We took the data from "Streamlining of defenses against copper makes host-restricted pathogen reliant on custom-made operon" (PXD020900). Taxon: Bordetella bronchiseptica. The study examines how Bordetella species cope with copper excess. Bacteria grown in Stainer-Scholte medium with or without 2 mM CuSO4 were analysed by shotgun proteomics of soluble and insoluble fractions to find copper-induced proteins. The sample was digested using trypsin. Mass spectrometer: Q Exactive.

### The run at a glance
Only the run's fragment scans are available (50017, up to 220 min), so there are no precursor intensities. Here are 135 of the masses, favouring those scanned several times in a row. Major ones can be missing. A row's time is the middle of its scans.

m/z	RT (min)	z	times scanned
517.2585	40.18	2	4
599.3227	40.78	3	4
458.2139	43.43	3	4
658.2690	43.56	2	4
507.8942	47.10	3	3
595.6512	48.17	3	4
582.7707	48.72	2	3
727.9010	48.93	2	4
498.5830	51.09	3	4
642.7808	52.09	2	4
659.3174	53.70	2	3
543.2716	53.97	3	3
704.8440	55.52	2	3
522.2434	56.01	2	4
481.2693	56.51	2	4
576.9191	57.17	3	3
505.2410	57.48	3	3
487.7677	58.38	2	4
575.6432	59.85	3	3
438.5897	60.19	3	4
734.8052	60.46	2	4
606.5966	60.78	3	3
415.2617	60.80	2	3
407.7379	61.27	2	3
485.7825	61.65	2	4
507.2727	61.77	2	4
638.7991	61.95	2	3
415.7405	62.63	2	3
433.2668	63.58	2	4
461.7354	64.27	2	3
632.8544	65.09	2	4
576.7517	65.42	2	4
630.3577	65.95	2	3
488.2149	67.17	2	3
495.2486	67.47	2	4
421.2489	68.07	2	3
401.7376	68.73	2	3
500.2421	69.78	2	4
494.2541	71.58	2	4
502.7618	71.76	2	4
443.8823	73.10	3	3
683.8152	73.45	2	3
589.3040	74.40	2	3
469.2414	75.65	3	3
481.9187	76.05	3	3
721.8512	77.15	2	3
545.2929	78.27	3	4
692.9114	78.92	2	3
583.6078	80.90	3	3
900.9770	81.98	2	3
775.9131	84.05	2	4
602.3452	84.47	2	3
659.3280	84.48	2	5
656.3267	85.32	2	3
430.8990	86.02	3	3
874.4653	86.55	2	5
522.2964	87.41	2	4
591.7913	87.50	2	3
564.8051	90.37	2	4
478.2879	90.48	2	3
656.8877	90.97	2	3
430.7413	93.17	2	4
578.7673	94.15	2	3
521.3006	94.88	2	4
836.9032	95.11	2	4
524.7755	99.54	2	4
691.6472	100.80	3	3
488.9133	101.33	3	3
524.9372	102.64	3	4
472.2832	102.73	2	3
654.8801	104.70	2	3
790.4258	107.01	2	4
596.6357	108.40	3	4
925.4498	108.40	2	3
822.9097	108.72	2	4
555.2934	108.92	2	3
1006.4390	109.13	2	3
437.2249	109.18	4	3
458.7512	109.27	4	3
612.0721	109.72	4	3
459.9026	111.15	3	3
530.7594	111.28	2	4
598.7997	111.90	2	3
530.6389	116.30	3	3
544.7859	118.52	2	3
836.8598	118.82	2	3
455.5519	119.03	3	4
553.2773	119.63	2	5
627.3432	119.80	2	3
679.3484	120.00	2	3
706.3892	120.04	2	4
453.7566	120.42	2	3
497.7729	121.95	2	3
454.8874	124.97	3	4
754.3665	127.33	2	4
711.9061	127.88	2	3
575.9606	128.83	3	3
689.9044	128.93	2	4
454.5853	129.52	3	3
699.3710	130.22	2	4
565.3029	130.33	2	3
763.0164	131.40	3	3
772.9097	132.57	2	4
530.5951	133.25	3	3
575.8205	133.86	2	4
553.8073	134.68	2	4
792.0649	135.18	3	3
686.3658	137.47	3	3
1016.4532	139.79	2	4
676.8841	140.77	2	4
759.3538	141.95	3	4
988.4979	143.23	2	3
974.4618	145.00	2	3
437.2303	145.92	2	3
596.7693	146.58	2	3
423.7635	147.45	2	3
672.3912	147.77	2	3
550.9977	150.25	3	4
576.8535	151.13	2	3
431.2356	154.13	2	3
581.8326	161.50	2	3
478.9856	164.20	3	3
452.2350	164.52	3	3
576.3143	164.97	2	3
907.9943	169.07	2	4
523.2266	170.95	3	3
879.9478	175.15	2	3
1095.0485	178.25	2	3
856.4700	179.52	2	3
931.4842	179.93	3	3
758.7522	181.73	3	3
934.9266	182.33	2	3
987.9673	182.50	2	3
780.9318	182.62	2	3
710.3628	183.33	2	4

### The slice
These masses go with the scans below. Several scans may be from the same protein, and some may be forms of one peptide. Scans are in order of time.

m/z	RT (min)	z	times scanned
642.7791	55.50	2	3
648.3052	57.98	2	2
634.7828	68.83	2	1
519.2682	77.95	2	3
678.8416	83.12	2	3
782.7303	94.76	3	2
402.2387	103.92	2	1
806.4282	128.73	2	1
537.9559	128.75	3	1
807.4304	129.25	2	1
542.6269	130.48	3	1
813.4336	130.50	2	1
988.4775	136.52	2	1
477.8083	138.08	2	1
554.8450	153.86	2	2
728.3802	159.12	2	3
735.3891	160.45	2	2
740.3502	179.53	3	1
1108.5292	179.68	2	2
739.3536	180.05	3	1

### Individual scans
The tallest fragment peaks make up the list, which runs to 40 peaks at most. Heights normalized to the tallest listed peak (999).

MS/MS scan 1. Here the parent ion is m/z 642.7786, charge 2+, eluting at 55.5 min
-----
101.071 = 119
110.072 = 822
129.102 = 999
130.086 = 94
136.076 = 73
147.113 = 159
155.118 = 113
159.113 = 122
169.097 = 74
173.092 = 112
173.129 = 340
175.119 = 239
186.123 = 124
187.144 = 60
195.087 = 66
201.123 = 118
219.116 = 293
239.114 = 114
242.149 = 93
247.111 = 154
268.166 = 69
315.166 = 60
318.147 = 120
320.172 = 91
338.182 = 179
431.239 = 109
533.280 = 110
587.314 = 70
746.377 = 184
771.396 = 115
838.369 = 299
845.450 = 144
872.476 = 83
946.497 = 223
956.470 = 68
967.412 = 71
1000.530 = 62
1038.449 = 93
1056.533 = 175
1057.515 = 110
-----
Proposed sequence: M[Oxidation]VAEPGSGDYSR [probable, 90%]
Source protein: Ribosomal RNA small subunit methyltransferase A (rsmA, Q7WG20)
Identified fragments: 136.076 immonium Y, 175.119 y1, 219.116 a2, 247.111 b2, 318.147 b3, 838.369 y8, 967.412 y9, 1038.449 y10
Probable second peptide in the scan: SLHTVVTDAQGR (2+, m/z 642.34): 201.123 b2, 338.182 b3, 431.239 y4, 746.377 y7, 845.450 y8, 946.497 y9

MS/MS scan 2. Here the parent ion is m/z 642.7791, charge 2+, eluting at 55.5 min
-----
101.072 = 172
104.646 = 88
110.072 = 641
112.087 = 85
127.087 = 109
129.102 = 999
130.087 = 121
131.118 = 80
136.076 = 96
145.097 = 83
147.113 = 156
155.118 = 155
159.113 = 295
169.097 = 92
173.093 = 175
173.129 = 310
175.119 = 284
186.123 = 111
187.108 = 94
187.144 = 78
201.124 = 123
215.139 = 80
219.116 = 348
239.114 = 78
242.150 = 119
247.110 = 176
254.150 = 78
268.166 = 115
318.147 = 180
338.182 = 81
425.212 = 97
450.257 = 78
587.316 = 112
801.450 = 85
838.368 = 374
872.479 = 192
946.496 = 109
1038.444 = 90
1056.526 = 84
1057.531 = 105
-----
Same precursor as scan 1 and at about the same time. Recurring here: scan 1's b2, b3, y1, y8 and y10.
Proposed sequence: M[Oxidation]VAEPGSGDYSR [probable, 90%]
Source protein: Ribosomal RNA small subunit methyltransferase A (rsmA, Q7WG20)
Identified fragments: 112.087 immonium R-NH3, 136.076 immonium Y, 175.119 y1, 219.116 a2, 247.110 b2, 254.150 b3-CH4SO, 318.147 b3, 425.212 y3, 838.368 y8, 1038.444 y10

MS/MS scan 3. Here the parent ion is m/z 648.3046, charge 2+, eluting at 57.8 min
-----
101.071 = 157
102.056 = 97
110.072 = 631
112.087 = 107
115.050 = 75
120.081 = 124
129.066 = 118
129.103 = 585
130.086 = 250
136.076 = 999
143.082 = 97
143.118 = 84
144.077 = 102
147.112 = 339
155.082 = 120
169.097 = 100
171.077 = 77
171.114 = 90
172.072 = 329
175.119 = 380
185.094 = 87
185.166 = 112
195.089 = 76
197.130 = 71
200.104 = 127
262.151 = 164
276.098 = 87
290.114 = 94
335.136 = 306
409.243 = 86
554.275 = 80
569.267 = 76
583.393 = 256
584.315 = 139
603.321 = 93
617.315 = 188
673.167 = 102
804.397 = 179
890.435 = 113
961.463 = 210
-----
Proposed sequence: NGYATDAGHYVK [secure, 99%]
Source protein: Probable transcriptional regulator (BB4706, A0A0H3LT61)
Identified fragments: 101.071 int(AG-CO), 110.072 immonium H, 129.066 int(AG), 129.103 y1-H2O, 130.086 y1-NH3, 136.076 immonium Y, 144.077 a2, 147.112 y1, 172.072 b2, 195.089 int(GH), 335.136 b3, 409.243 y3, 603.321 y5, 890.435 y8, 961.463 y9

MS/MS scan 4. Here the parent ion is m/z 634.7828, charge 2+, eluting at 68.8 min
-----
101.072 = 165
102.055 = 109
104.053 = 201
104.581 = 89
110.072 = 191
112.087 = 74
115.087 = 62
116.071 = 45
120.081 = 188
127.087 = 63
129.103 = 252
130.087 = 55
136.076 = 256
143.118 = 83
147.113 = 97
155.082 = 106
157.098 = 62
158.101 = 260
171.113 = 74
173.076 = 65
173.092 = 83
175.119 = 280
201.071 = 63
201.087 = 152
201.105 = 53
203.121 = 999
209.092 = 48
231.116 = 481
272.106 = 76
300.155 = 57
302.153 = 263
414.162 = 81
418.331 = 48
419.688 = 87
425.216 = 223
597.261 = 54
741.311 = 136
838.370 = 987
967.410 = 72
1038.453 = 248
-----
Relative to scan 1, this peptide measures about 15.99 Da lighter. Shared peaks include that scan's y1, y8, y9 and y10. Moved by the same mass: scan 1's b2 to 231.116, b3 to 302.153.
Proposed sequence: MVAEPGSGDYSR [secure, 99%]
Source protein: Ribosomal RNA small subunit methyltransferase A (rsmA, Q7WG20)
Identified fragments: 102.055 immonium E, 104.053 immonium M, 112.087 immonium R-NH3, 127.087 int(PG-CO), 136.076 immonium Y, 143.118 int(VA-CO), 155.082 int(PG), 171.113 int(VA), 173.092 int(AE-CO), 175.119 y1, 201.087 int(AE), 203.121 a2, 231.116 b2, 300.155 int(VAE), 302.153 b3, 414.162 int(PGSGD), 419.688 y8^2+, 425.216 y3, 597.261 y5, 741.311 y7, 838.370 y8, 967.410 y9, 1038.453 y10

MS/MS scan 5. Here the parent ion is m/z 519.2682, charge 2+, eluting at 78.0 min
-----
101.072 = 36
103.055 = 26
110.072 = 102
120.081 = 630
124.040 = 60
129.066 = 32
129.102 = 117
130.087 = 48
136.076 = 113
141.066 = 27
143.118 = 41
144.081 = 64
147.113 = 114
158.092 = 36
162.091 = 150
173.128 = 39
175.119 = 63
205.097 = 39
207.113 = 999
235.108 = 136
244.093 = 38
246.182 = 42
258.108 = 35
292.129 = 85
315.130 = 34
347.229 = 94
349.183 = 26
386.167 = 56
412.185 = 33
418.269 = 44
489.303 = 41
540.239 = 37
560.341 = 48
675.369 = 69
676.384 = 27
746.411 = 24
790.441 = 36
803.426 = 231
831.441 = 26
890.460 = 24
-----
Proposed sequence: SFGADAAATVK [secure, 99%]
Source protein: Phosphoglycerate kinase (pgk, Q7WMK9)
Identified fragments: 101.072 int(GA-CO), 120.081 immonium F, 129.066 int(GA), 129.102 y1-H2O, 130.087 y1-NH3, 147.113 y1, 205.097 int(FG), 207.113 a2, 235.108 b2, 244.093 int(GAD), 246.182 y2, 258.108 int(ADA), 292.129 b3, 315.130 int(GADA), 347.229 y3, 418.269 y4, 489.303 y5, 560.341 y6, 675.369 y7, 746.411 y8, 803.426 y9

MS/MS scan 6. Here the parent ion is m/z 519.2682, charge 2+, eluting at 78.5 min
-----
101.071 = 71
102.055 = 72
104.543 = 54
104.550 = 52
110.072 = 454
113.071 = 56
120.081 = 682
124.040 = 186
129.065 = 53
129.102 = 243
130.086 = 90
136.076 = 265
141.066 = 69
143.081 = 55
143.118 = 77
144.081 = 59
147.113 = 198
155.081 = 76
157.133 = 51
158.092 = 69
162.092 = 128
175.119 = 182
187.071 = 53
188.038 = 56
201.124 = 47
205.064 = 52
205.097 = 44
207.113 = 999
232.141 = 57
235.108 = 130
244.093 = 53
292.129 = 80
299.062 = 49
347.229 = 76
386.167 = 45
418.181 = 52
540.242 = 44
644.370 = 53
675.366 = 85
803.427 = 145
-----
The same precursor as scan 5. Shared peaks include that scan's b2, b3, y1, y3, y7 and y9.
Proposed sequence: SFGADAAATVK [secure, 99%]
Source protein: Phosphoglycerate kinase (pgk, Q7WMK9)
Identified fragments: 101.071 int(GA-CO), 120.081 immonium F, 129.065 int(GA), 129.102 y1-H2O, 130.086 y1-NH3, 143.081 int(AA), 147.113 y1, 187.071 int(AD), 201.124 int(TV), 205.097 int(FG), 207.113 a2, 235.108 b2, 244.093 int(GAD), 292.129 b3, 347.229 y3, 675.366 y7, 803.427 y9

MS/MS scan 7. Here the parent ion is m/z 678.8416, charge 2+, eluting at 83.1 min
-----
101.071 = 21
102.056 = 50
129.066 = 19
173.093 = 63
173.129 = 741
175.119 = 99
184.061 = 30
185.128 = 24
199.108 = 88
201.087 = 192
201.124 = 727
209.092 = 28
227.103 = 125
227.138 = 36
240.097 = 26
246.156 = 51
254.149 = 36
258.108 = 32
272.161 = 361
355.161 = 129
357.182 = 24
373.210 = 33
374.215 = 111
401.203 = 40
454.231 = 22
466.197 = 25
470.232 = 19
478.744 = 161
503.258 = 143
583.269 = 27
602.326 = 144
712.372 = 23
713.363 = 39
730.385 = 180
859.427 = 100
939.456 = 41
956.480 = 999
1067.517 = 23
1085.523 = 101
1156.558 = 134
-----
Proposed sequence: SLAEPEQVEQAR [secure, 99%]
Source protein: Phosphoglycerate kinase (pgk, Q7WMK9)
Identified fragments: 101.071 immonium Q, 102.056 immonium E, 173.093 int(AE-CO), 173.129 a2, 175.119 y1, 185.128 int(LA), 199.108 int(EP-CO), 201.087 int(AE), 201.124 b2, 209.092 int(EP-H2O), 227.103 int(EP), 240.097 int(EQ-H2O), 246.156 y2, 254.149 b3-H2O, 258.108 int(EQ), 272.161 b3, 355.161 int(PEQ), 373.210 a4, 374.215 y3, 401.203 b4, 454.231 int(PEQV), 470.232 y8-NH3^2+, 478.744 y8^2+, 503.258 y4, 583.269 int(PEQVE), 602.326 y5, 712.372 y6-H2O, 713.363 y6-NH3, 730.385 y6, 859.427 y7, 939.456 y8-NH3, 956.480 y8, 1067.517 y9-H2O, 1085.523 y9, 1156.558 y10

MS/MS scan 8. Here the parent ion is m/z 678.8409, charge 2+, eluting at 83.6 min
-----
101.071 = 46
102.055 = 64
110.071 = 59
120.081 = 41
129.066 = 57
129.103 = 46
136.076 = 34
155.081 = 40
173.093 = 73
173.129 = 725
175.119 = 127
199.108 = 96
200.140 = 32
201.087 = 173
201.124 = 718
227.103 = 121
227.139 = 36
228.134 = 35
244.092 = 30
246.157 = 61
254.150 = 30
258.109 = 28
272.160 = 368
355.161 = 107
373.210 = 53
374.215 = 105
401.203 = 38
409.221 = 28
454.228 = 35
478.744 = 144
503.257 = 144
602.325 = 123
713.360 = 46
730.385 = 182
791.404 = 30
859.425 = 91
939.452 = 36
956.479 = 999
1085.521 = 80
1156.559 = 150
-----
The same precursor as scan 7. Shared peaks include that scan's y4, y5, y6, y7, y8, y8^2+, y9 and y10.
Proposed sequence: SLAEPEQVEQAR [secure, 99%]
Source protein: Phosphoglycerate kinase (pgk, Q7WMK9)
Identified fragments: 101.071 immonium Q, 102.055 immonium E, 173.093 int(AE-CO), 173.129 a2, 175.119 y1, 199.108 int(EP-CO), 200.140 int(QV-CO), 201.087 int(AE), 201.124 b2, 227.103 int(EP), 228.134 int(QV), 246.157 y2, 254.150 b3-H2O, 258.109 int(EQ), 272.160 b3, 355.161 int(PEQ), 373.210 a4, 374.215 y3, 401.203 b4, 454.228 int(PEQV), 478.744 y8^2+, 503.257 y4, 602.325 y5, 713.360 y6-NH3, 730.385 y6, 859.425 y7, 939.452 y8-NH3, 956.479 y8, 1085.521 y9, 1156.559 y10

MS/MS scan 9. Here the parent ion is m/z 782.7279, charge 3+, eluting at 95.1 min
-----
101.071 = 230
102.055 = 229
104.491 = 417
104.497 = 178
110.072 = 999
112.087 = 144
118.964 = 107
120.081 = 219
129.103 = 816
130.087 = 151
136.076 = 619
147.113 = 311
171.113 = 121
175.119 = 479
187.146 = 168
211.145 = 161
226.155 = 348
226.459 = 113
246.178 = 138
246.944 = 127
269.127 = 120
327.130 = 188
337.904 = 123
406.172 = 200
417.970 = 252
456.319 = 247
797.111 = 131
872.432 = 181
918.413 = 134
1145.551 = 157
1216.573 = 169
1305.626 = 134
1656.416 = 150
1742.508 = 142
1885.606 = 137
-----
Proposed sequence: KPTIGTSGPPGHANLEEDQLER [uncertain, 60%]
Source protein: N-acetyltransferase YedL (L490_3725, A0ABR4RLL4), if the peptide is right
Identified fragments: 101.071 immonium Q, 102.055 immonium E, 110.072 immonium H, 112.087 immonium R-NH3, 175.119 y1, 226.155 b2, 918.413 y7, 1145.551 y9, 1216.573 y10

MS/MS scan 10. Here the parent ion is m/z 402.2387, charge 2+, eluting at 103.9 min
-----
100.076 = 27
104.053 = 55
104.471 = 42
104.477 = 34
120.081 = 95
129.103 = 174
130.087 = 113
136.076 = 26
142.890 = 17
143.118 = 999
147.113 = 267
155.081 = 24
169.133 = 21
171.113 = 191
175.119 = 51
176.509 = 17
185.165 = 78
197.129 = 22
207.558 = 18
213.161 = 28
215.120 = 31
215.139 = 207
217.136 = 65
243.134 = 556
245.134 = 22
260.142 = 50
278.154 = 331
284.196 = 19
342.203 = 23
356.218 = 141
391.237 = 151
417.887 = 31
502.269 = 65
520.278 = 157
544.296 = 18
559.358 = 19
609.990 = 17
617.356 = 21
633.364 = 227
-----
Proposed sequence: AVIEIMK [secure, 99%]
Source protein: Phosphoglycerate kinase (pgk, Q7WMK9)
Identified fragments: 104.053 immonium M, 129.103 y1-H2O, 130.087 y1-NH3, 143.118 a2, 147.113 y1, 171.113 b2, 185.165 int(VI-CO), 213.161 int(VI), 215.139 int(IE-CO), 243.134 int(IE), 260.142 y2-H2O, 278.154 y2, 284.196 b3, 342.203 int(VIE), 356.218 int(IEI), 391.237 y3, 502.269 y4-H2O, 520.278 y4, 633.364 y5

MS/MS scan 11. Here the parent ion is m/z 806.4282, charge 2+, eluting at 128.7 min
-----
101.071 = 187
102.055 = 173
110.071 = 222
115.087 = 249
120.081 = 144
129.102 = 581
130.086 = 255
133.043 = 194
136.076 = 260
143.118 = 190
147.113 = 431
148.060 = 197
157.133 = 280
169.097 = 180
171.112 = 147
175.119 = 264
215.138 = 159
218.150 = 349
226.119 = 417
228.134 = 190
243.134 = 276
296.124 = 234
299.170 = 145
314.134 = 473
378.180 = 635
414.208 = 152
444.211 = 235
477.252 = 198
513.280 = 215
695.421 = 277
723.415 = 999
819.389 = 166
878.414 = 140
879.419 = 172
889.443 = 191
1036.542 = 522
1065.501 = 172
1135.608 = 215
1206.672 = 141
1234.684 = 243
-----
Proposed sequence: RGAEVPIPTDVVC[Carbamidomethyl]AK [secure, 99%]
Source protein: Phosphoglycerate kinase (pgk, Q7WMK9)
Identified fragments: 102.055 immonium E, 129.102 y1-H2O, 130.086 y1-NH3, 133.043 immonium C(cam), 147.113 y1, 218.150 y2, 296.124 int(PTD-H2O), 314.134 int(PTD), 378.180 y3, 414.208 b4, 477.252 y4, 513.280 b5, 695.421 a7, 723.415 b7, 889.443 y8, 1036.542 b10, 1135.608 b11, 1234.684 b12

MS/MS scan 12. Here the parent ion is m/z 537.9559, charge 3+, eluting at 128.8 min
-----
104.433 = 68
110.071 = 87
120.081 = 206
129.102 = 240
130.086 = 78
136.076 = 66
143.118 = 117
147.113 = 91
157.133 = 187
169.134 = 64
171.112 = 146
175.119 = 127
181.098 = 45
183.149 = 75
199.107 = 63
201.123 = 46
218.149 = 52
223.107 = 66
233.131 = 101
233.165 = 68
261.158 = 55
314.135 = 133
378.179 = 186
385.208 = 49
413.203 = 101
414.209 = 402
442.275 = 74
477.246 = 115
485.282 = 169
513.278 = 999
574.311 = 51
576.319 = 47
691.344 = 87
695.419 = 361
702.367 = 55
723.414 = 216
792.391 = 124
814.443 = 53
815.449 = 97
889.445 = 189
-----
Same neutral mass as scan 11, in a different charge state and at about the same time. Shared peaks include scan 11's b4, b5, b7, y1, y2, y3, y4 and y8.
Proposed sequence: RGAEVPIPTDVVC[Carbamidomethyl]AK [secure, 99%]
Source protein: Phosphoglycerate kinase (pgk, Q7WMK9)
Identified fragments: 129.102 y1-H2O, 130.086 y1-NH3, 147.113 y1, 171.112 int(PT-CO), 181.098 int(PT-H2O), 199.107 int(PT), 201.123 y2-NH3, 218.149 y2, 314.135 int(PTD), 378.179 y3, 413.203 int(PTDV), 414.209 b4, 477.246 y4, 485.282 a5, 513.278 b5, 576.319 y5, 691.344 y6, 695.419 a7, 723.414 b7, 792.391 y7, 889.445 y8

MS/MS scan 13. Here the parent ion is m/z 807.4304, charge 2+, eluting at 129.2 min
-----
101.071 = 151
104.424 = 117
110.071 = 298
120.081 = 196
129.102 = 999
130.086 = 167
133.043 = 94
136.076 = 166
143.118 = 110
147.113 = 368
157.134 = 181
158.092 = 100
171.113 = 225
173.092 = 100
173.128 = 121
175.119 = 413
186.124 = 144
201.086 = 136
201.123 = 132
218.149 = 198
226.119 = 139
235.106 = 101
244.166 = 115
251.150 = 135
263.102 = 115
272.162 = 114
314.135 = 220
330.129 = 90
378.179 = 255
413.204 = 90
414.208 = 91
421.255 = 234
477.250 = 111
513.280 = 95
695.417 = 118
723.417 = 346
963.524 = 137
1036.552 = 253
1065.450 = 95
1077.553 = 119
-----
Proposed sequence: RGAEVPIPTDVVC[Carbamidomethyl]AK selected as M+2 [secure, 99%]
Source protein: Phosphoglycerate kinase (pgk, Q7WMK9)
Identified fragments: 129.102 y1-H2O, 130.086 y1-NH3, 133.043 immonium C(cam), 147.113 y1, 201.123 y2-NH3, 218.149 y2, 314.135 int(PTD), 378.179 y3, 413.204 int(PTDV), 414.208 b4, 477.250 y4, 513.280 b5, 695.417 a7, 723.417 b7, 1036.552 b10

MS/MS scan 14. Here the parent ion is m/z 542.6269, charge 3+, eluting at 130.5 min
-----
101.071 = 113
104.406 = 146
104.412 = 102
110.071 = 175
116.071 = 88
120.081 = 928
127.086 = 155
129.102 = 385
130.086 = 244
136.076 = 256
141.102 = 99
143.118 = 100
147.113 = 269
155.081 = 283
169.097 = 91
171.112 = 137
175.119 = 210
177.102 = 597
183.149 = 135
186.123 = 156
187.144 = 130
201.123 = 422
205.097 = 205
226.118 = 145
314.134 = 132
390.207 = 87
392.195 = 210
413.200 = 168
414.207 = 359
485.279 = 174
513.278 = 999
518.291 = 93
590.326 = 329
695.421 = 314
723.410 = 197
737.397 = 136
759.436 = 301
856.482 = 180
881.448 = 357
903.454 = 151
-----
Proposed sequence: RGAEVPIPTDVVC[Propionamide]AK [uncertain, 40%]
Source protein: Phosphoglycerate kinase (pgk, Q7WMK9), if the peptide is right
Identified fragments: 129.102 y1-H2O, 130.086 y1-NH3, 147.113 y1, 201.123 y2-NH3, 314.134 int(PTD), 392.195 y3, 413.200 int(PTDV), 414.207 b4, 485.279 a5, 513.278 b5, 590.326 y5, 723.410 b7, 903.454 y8

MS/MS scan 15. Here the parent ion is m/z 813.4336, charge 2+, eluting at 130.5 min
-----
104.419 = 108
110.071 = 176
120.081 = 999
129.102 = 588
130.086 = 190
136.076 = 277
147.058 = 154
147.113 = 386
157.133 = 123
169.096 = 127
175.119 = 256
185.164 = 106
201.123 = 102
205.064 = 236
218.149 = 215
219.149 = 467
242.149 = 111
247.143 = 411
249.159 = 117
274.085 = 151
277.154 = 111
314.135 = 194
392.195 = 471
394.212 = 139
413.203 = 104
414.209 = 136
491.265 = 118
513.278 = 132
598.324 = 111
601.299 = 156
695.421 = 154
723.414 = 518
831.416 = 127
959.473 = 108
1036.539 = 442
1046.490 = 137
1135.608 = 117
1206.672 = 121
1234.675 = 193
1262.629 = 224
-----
Relative to scan 12, the neutral mass is about 14.01 Da heavier. Recurring here: scan 12's b4, b5, b7, y1 and y2. Shifted by that mass: that scan's y3 to 392.195, y4 to 491.265.
Proposed sequence: RGAEVPIPTDVVC[Propionamide]AK [probable, 90%]
Source protein: Phosphoglycerate kinase (pgk, Q7WMK9)
Identified fragments: 129.102 y1-H2O, 130.086 y1-NH3, 147.113 y1, 201.123 y2-NH3, 218.149 y2, 314.135 int(PTD), 392.195 y3, 413.203 int(PTDV), 414.209 b4, 491.265 y4, 513.278 b5, 598.324 y11-NH3^2+, 695.421 a7, 723.414 b7, 1036.539 b10, 1135.608 b11, 1234.675 b12

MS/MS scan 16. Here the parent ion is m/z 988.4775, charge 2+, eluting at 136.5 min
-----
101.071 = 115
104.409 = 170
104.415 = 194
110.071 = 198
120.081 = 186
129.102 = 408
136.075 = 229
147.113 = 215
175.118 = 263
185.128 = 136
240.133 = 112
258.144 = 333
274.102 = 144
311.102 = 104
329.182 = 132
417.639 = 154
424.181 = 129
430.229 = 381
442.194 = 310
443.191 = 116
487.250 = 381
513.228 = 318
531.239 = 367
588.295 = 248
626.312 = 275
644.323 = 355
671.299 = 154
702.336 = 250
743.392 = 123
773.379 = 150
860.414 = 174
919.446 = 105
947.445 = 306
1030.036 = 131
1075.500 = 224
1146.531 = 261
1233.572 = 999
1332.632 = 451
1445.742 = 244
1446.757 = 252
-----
Proposed sequence: SGLSDALVSAQSSANTGPGEK [secure, 99%]
Source protein: ABC transporter, ATP-binding protein (L490_4990, A0ABR4RGF5)
Identified fragments: 101.071 immonium Q, 129.102 y1-H2O, 147.113 y1, 185.128 int(AL), 240.133 b3-H2O, 258.144 b3, 274.102 int(SDA), 430.229 y4, 442.194 b5-H2O, 487.250 y5, 513.228 b6-H2O, 531.239 b6, 588.295 y6, 626.312 b7-H2O, 644.323 b7, 702.336 y7, 743.392 b8, 773.379 y8, 860.414 y9, 947.445 y10, 1075.500 y11, 1146.531 y12, 1233.572 y13, 1332.632 y14, 1445.742 y15, 1446.757 y15 iso1

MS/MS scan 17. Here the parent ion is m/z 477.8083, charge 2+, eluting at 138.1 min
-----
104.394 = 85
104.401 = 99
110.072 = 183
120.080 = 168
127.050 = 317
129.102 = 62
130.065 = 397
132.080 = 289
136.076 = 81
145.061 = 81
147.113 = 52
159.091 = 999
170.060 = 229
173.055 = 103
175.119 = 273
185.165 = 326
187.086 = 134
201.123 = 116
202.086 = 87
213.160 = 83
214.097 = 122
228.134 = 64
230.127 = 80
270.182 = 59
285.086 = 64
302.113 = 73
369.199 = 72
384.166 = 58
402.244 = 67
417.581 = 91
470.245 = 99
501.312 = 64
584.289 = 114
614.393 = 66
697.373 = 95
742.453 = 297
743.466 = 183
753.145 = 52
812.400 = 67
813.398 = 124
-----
Proposed sequence: LVGALVGGLR [secure, 99%]
Source protein: Probable transcriptional regulator (BB4706, A0A0H3LT61)
Identified fragments: 175.119 y1, 185.165 a2, 213.160 b2, 228.134 int(VGA), 270.182 b3, 402.244 y4, 501.312 y5, 614.393 y6, 742.453 y8
Probable second peptide in the scan: GDAWWDLNTGHR (3+, m/z 476.55): 173.055 b2, 369.199 y3, 470.245 y4, 584.289 y5, 697.373 y6, 812.400 y7

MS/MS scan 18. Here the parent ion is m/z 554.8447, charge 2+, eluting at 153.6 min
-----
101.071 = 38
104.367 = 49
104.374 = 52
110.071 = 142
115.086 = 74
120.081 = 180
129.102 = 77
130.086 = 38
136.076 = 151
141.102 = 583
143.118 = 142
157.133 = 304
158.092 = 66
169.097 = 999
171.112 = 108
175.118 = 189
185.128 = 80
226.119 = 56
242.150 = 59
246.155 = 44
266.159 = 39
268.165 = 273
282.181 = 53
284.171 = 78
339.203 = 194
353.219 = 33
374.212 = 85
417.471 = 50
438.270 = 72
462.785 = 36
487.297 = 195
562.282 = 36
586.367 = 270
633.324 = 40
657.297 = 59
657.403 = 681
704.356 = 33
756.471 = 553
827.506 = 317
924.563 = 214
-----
Proposed sequence: ALPAVAVLQAR [secure, 99%]
Source protein: Phosphoglycerate kinase (pgk, Q7WMK9)
Identified fragments: 101.071 immonium Q, 141.102 int(PA-CO), 143.118 int(AV-CO), 157.133 a2, 158.092 y1-NH3, 169.097 int(PA), 171.112 int(AV), 175.118 y1, 185.128 b2, 242.150 int(LQ), 246.155 y2, 268.165 int(PAV), 282.181 b3, 339.203 int(PAVA), 353.219 b4, 374.212 y3, 438.270 int(PAVAV), 462.785 y9^2+, 487.297 y4, 586.367 y5, 657.403 y6, 756.471 y7, 827.506 y8, 924.563 y9

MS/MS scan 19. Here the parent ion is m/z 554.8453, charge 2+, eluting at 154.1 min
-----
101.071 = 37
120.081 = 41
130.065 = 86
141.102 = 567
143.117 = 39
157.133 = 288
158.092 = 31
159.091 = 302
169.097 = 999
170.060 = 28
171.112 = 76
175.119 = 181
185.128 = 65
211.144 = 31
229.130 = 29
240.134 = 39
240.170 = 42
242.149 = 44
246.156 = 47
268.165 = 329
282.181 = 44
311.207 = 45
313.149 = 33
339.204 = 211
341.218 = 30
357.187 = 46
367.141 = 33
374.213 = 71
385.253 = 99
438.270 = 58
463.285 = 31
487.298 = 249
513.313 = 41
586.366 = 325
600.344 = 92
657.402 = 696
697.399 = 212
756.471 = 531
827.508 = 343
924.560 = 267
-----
The same precursor as scan 18. The peaks in common include scan 18's y2, y3, y4, y5, y6, y7, y8 and y9.
Proposed sequence: ALPAVAVLQAR [secure, 99%]
Source protein: Phosphoglycerate kinase (pgk, Q7WMK9)
Identified fragments: 101.071 immonium Q, 141.102 int(PA-CO), 143.117 int(AV-CO), 157.133 a2, 158.092 y1-NH3, 169.097 int(PA), 171.112 int(AV), 175.119 y1, 185.128 b2, 211.144 int(LP), 229.130 y2-NH3, 242.149 int(LQ), 246.156 y2, 268.165 int(PAV), 282.181 b3, 339.204 int(PAVA), 341.218 int(VLQ), 357.187 y3-NH3, 374.213 y3, 438.270 int(PAVAV), 487.298 y4, 586.366 y5, 657.402 y6, 756.471 y7, 827.508 y8, 924.560 y9

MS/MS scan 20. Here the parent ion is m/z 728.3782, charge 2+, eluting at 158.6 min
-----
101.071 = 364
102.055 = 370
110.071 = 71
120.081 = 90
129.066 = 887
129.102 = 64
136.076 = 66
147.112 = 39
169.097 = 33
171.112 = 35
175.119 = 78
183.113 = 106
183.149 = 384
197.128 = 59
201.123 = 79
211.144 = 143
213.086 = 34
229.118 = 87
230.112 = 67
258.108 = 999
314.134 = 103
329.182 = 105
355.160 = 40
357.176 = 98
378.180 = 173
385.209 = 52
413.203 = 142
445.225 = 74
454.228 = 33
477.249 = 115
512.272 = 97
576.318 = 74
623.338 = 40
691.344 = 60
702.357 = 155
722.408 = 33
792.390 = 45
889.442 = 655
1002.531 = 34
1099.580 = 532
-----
Relative to scan 11, the neutral mass is about 156.10 Da lighter. Recurring here: that scan's y1, y3, y4 and y8. Moved by the same mass: scan 11's b4 to 258.108 (b3 here), b5 to 357.176 (b4 here).
Proposed sequence: GAEVPIPTDVVC[Carbamidomethyl]AK [secure, 99%]
Source protein: Phosphoglycerate kinase (pgk, Q7WMK9)
Identified fragments: 101.071 a2, 102.055 immonium E, 129.066 b2, 129.102 y1-H2O, 147.112 y1, 183.149 int(PI-CO), 197.128 int(VP), 201.123 y2-NH3, 211.144 int(PI), 229.118 int(EV), 230.112 a3, 258.108 b3, 314.134 int(PTD), 329.182 a4, 357.176 b4, 378.180 y3, 413.203 int(PTDV), 445.225 y8^2+, 454.228 b5, 477.249 y4, 512.272 int(PTDVV), 576.318 y5, 623.338 int(PIPTDV), 691.344 y6, 792.390 y7, 889.442 y8, 1002.531 y9, 1099.580 y10

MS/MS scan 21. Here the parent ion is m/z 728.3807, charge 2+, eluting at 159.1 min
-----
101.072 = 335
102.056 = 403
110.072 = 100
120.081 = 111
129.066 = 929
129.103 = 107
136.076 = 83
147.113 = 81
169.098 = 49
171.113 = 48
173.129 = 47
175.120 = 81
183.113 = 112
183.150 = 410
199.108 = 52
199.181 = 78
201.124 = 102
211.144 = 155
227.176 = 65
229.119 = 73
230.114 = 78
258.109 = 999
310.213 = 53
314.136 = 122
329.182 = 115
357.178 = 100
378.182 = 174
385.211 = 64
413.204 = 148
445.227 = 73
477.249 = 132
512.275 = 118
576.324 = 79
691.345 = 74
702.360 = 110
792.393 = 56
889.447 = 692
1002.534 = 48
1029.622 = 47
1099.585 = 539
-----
The same precursor as scan 20. Shared peaks include that scan's y4, y5, y6, y7, y8, y8^2+, y9 and y10.
Proposed sequence: GAEVPIPTDVVC[Carbamidomethyl]AK [secure, 99%]
Source protein: Phosphoglycerate kinase (pgk, Q7WMK9)
Identified fragments: 101.072 a2, 102.056 immonium E, 129.066 b2, 129.103 y1-H2O, 147.113 y1, 171.113 int(PT-CO), 183.150 int(PI-CO), 199.108 int(PT), 201.124 y2-NH3, 211.144 int(PI), 229.119 int(EV), 230.114 a3, 258.109 b3, 310.213 int(VPI), 314.136 int(PTD), 329.182 a4, 357.178 b4, 378.182 y3, 413.204 int(PTDV), 445.227 y8^2+, 477.249 y4, 512.275 int(PTDVV), 576.324 y5, 691.345 y6, 792.393 y7, 889.447 y8, 1002.534 y9, 1099.585 y10

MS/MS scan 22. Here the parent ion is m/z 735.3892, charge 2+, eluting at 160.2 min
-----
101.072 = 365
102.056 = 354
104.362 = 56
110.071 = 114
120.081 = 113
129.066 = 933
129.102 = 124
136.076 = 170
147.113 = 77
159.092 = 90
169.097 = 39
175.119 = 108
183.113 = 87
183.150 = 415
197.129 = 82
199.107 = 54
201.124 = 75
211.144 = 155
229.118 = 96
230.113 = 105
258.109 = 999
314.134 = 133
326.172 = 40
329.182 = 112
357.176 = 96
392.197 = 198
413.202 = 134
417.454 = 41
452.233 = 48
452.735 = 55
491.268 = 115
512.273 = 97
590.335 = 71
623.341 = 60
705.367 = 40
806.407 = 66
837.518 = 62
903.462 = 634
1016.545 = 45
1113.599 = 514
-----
Against scan 21, this peptide measures about 14.02 Da heavier. Recurring here: scan 21's b2, b3, b4 and y1. Moved by the same mass: that scan's y3 to 392.197, y4 to 491.268, y5 to 590.335, y6 to 705.367, y7 to 806.407.
Proposed sequence: GAEVPIPTDVVC[Propionamide]AK [favoured, 75%]
Source protein: Phosphoglycerate kinase (pgk, Q7WMK9), if the peptide is right
Identified fragments: 101.072 a2, 102.056 immonium E, 129.066 b2, 129.102 y1-H2O, 147.113 y1, 183.150 int(PI-CO), 197.129 int(VP), 199.107 int(PT), 201.124 y2-NH3, 211.144 int(PI), 229.118 int(EV), 230.113 a3, 258.109 b3, 314.134 int(PTD), 326.172 int(EVP), 329.182 a4, 357.176 b4, 392.197 y3, 413.202 int(PTDV), 452.233 y8^2+, 452.735 y8^2+ iso1, 491.268 y4, 512.273 int(PTDVV), 590.335 y5, 623.341 int(PIPTDV), 705.367 y6, 806.407 y7, 903.462 y8, 1016.545 y9, 1113.599 y10

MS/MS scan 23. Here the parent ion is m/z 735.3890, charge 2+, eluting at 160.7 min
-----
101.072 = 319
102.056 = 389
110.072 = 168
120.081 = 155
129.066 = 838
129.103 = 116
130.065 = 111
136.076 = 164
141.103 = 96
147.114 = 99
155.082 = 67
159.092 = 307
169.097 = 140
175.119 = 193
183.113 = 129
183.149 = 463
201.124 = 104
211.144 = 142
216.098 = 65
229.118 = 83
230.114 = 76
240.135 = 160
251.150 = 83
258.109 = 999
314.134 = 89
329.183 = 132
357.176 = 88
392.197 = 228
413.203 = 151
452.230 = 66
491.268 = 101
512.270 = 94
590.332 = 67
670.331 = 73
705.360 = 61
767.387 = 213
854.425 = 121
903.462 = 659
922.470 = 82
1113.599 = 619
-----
Compared with scan 21, the neutral mass is about 14.02 Da heavier. Shared peaks include scan 21's b2, b3, b4 and y1. Shifted by that mass: scan 21's y3 to 392.197, y4 to 491.268, y5 to 590.332, y6 to 705.360, y8 to 903.462.
Proposed sequence: GAEVPIPTDVVC[Propionamide]AK [favoured, 75%]
Source protein: Phosphoglycerate kinase (pgk, Q7WMK9), if the peptide is right
Identified fragments: 101.072 a2, 102.056 immonium E, 129.066 b2, 129.103 y1-H2O, 147.114 y1, 183.149 int(PI-CO), 201.124 y2-NH3, 211.144 int(PI), 229.118 int(EV), 230.114 a3, 258.109 b3, 314.134 int(PTD), 329.183 a4, 357.176 b4, 392.197 y3, 413.203 int(PTDV), 452.230 y8^2+, 491.268 y4, 512.270 int(PTDVV), 590.332 y5, 705.360 y6, 903.462 y8, 1113.599 y10

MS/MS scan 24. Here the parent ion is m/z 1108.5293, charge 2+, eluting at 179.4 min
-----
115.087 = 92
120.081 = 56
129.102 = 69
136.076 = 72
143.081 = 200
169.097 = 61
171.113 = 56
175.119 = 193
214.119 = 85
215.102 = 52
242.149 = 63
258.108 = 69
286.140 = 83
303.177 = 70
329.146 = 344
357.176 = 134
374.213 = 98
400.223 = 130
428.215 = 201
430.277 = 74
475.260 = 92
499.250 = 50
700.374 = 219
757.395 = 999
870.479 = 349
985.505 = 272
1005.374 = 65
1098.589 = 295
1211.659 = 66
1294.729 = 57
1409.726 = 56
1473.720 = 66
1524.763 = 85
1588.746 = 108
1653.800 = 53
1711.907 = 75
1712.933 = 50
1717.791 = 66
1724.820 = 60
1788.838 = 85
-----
Proposed sequence: AAADVAEDDM[Oxidation]ILDIGPQTAQR [secure, 99%]
Source protein: Phosphoglycerate kinase (pgk, Q7WMK9)
Identified fragments: 115.087 a2, 143.081 b2, 171.113 int(VA), 175.119 y1, 214.119 b3, 215.102 int(DV), 258.108 int(AAD), 286.140 int(ADV), 303.177 y2, 329.146 b4, 357.176 int(AADV), 374.213 y3, 428.215 b5, 475.260 y4, 499.250 b6, 700.374 y6, 757.395 y7, 870.479 y8, 985.505 y9, 1005.374 b10, 1098.589 y10, 1211.659 y11, 1473.720 y13, 1524.763 y14-CH4SO, 1588.746 y14, 1653.800 y15-CH4SO, 1717.791 y15, 1788.838 y16

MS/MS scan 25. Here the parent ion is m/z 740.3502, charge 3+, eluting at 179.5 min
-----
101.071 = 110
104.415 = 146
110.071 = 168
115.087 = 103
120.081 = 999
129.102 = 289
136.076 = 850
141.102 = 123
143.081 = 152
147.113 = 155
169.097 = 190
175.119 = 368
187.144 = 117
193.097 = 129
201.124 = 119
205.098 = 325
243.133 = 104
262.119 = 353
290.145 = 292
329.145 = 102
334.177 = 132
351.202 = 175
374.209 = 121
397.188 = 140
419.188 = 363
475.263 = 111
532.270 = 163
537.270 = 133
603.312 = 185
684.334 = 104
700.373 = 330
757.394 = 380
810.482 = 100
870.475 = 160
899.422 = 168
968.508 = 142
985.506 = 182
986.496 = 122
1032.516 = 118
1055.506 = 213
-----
Proposed sequence: AAADVAEDDM[Oxidation]ILDIGPQTAQR selected as M+3 [probable, 90%]
Source protein: Phosphoglycerate kinase (pgk, Q7WMK9)
Identified fragments: 101.071 immonium Q, 115.087 a2, 143.081 b2, 175.119 y1, 329.145 b4, 374.209 int(M[Oxidation]IL), 475.263 y4, 700.373 y6, 757.394 y7, 870.475 y8, 985.506 y9

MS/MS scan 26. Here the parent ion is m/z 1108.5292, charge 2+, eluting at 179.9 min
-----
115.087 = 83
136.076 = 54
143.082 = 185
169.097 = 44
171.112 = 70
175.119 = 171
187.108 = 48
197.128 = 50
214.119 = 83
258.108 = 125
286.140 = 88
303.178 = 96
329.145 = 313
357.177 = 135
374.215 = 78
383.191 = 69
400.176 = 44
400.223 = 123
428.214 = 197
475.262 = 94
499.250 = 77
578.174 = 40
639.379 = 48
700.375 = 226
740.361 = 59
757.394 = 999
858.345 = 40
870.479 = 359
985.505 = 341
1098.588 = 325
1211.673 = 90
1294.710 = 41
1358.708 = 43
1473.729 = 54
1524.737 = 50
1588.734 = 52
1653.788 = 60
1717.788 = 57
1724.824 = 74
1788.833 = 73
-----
Same precursor as scan 24. Shared peaks include that scan's y6, y7, y8, y9, y10, y11, y13 and y16.
Proposed sequence: AAADVAEDDM[Oxidation]ILDIGPQTAQR [secure, 99%]
Source protein: Phosphoglycerate kinase (pgk, Q7WMK9)
Identified fragments: 115.087 a2, 143.082 b2, 171.112 int(VA), 175.119 y1, 214.119 b3, 258.108 int(AAD), 286.140 int(ADV), 303.178 y2, 329.145 b4, 357.177 int(AADV), 374.215 y3, 383.191 int(DIGP), 428.214 b5, 475.262 y4, 499.250 b6, 700.375 y6, 740.361 y7-NH3, 757.394 y7, 858.345 b9, 870.479 y8, 985.505 y9, 1098.588 y10, 1211.673 y11, 1294.710 y12-CH4SO, 1358.708 y12, 1473.729 y13, 1788.833 y16

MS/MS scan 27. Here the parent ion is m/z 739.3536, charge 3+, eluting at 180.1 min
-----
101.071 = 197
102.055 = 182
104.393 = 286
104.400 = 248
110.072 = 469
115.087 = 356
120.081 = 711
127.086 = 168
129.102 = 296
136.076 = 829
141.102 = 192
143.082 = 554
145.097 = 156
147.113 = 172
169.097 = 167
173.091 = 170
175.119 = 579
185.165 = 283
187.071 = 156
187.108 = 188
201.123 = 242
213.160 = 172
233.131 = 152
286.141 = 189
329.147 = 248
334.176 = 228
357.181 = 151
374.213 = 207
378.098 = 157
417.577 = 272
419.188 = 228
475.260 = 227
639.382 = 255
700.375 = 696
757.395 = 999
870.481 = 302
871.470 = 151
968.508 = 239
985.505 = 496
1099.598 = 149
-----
Same neutral mass as scan 26, at another charge and at about the same time. Recurring here: scan 26's b4, y1, y3, y4, y6, y7, y8 and y9.
Proposed sequence: AAADVAEDDM[Oxidation]ILDIGPQTAQR [probable, 90%]
Source protein: Phosphoglycerate kinase (pgk, Q7WMK9)
Identified fragments: 101.071 immonium Q, 102.055 immonium E, 115.087 a2, 143.082 b2, 175.119 y1, 286.141 int(ADV), 329.147 b4, 374.213 y3, 378.098 int(DDM[Oxidation]), 475.260 y4, 700.375 y6, 757.395 y7, 870.481 y8, 985.505 y9

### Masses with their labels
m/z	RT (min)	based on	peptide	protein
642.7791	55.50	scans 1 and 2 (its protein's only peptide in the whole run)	M[Oxidation]VAEPGSGDYSR	rsmA (rests on one peptide)
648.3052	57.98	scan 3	NGYATDAGHYVK	Probable transcriptional regulator (A0A0H3LT61)
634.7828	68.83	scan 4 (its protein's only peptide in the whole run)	MVAEPGSGDYSR	rsmA (rests on one peptide)
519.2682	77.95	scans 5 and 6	SFGADAAATVK	pgk
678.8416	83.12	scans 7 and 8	SLAEPEQVEQAR	pgk
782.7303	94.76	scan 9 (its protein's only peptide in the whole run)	KPTIGTSGPPGHANLEEDQLER (uncertain)	N-acetyltransferase YedL (A0ABR4RLL4), if the peptide is right (rests on one peptide)
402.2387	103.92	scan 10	AVIEIMK	pgk
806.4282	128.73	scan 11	RGAEVPIPTDVVC[Carbamidomethyl]AK	pgk
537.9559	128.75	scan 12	RGAEVPIPTDVVC[Carbamidomethyl]AK	pgk
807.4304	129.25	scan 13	RGAEVPIPTDVVC[Carbamidomethyl]AK selected as M+2	pgk
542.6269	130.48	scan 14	RGAEVPIPTDVVC[Propionamide]AK (only a guess)	pgk, if the peptide is right
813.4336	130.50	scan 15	RGAEVPIPTDVVC[Propionamide]AK	pgk
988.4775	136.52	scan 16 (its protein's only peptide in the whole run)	SGLSDALVSAQSSANTGPGEK	ABC transporter, ATP-binding protein (A0ABR4RGF5) (rests on one peptide)
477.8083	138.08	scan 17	LVGALVGGLR	Probable transcriptional regulator (A0A0H3LT61)
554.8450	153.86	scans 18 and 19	ALPAVAVLQAR	pgk
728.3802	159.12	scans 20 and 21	GAEVPIPTDVVC[Carbamidomethyl]AK	pgk
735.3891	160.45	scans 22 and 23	GAEVPIPTDVVC[Propionamide]AK (uncertain)	pgk, if the peptide is right
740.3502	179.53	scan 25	AAADVAEDDM[Oxidation]ILDIGPQTAQR selected as M+3	pgk
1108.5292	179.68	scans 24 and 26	AAADVAEDDM[Oxidation]ILDIGPQTAQR	pgk
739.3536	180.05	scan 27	AAADVAEDDM[Oxidation]ILDIGPQTAQR	pgk

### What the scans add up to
- Scans 3 and 17: 2 peptides of Probable transcriptional regulator (BB4706, A0A0H3LT61). These scans cover residues 9-18 and 189-200 of its 261 residues.
- Scans 5, 6, 7, 8, 10, 11, 12, 13, 15, 18, 19, 20, 21, 24, 25, 26 and 27: 7 peptides of Phosphoglycerate kinase (pgk, Q7WMK9). These scans cover residues 238-256, 258-304 and 385-395 of its 397 residues. Scans 14, 22 and 23 may belong here too.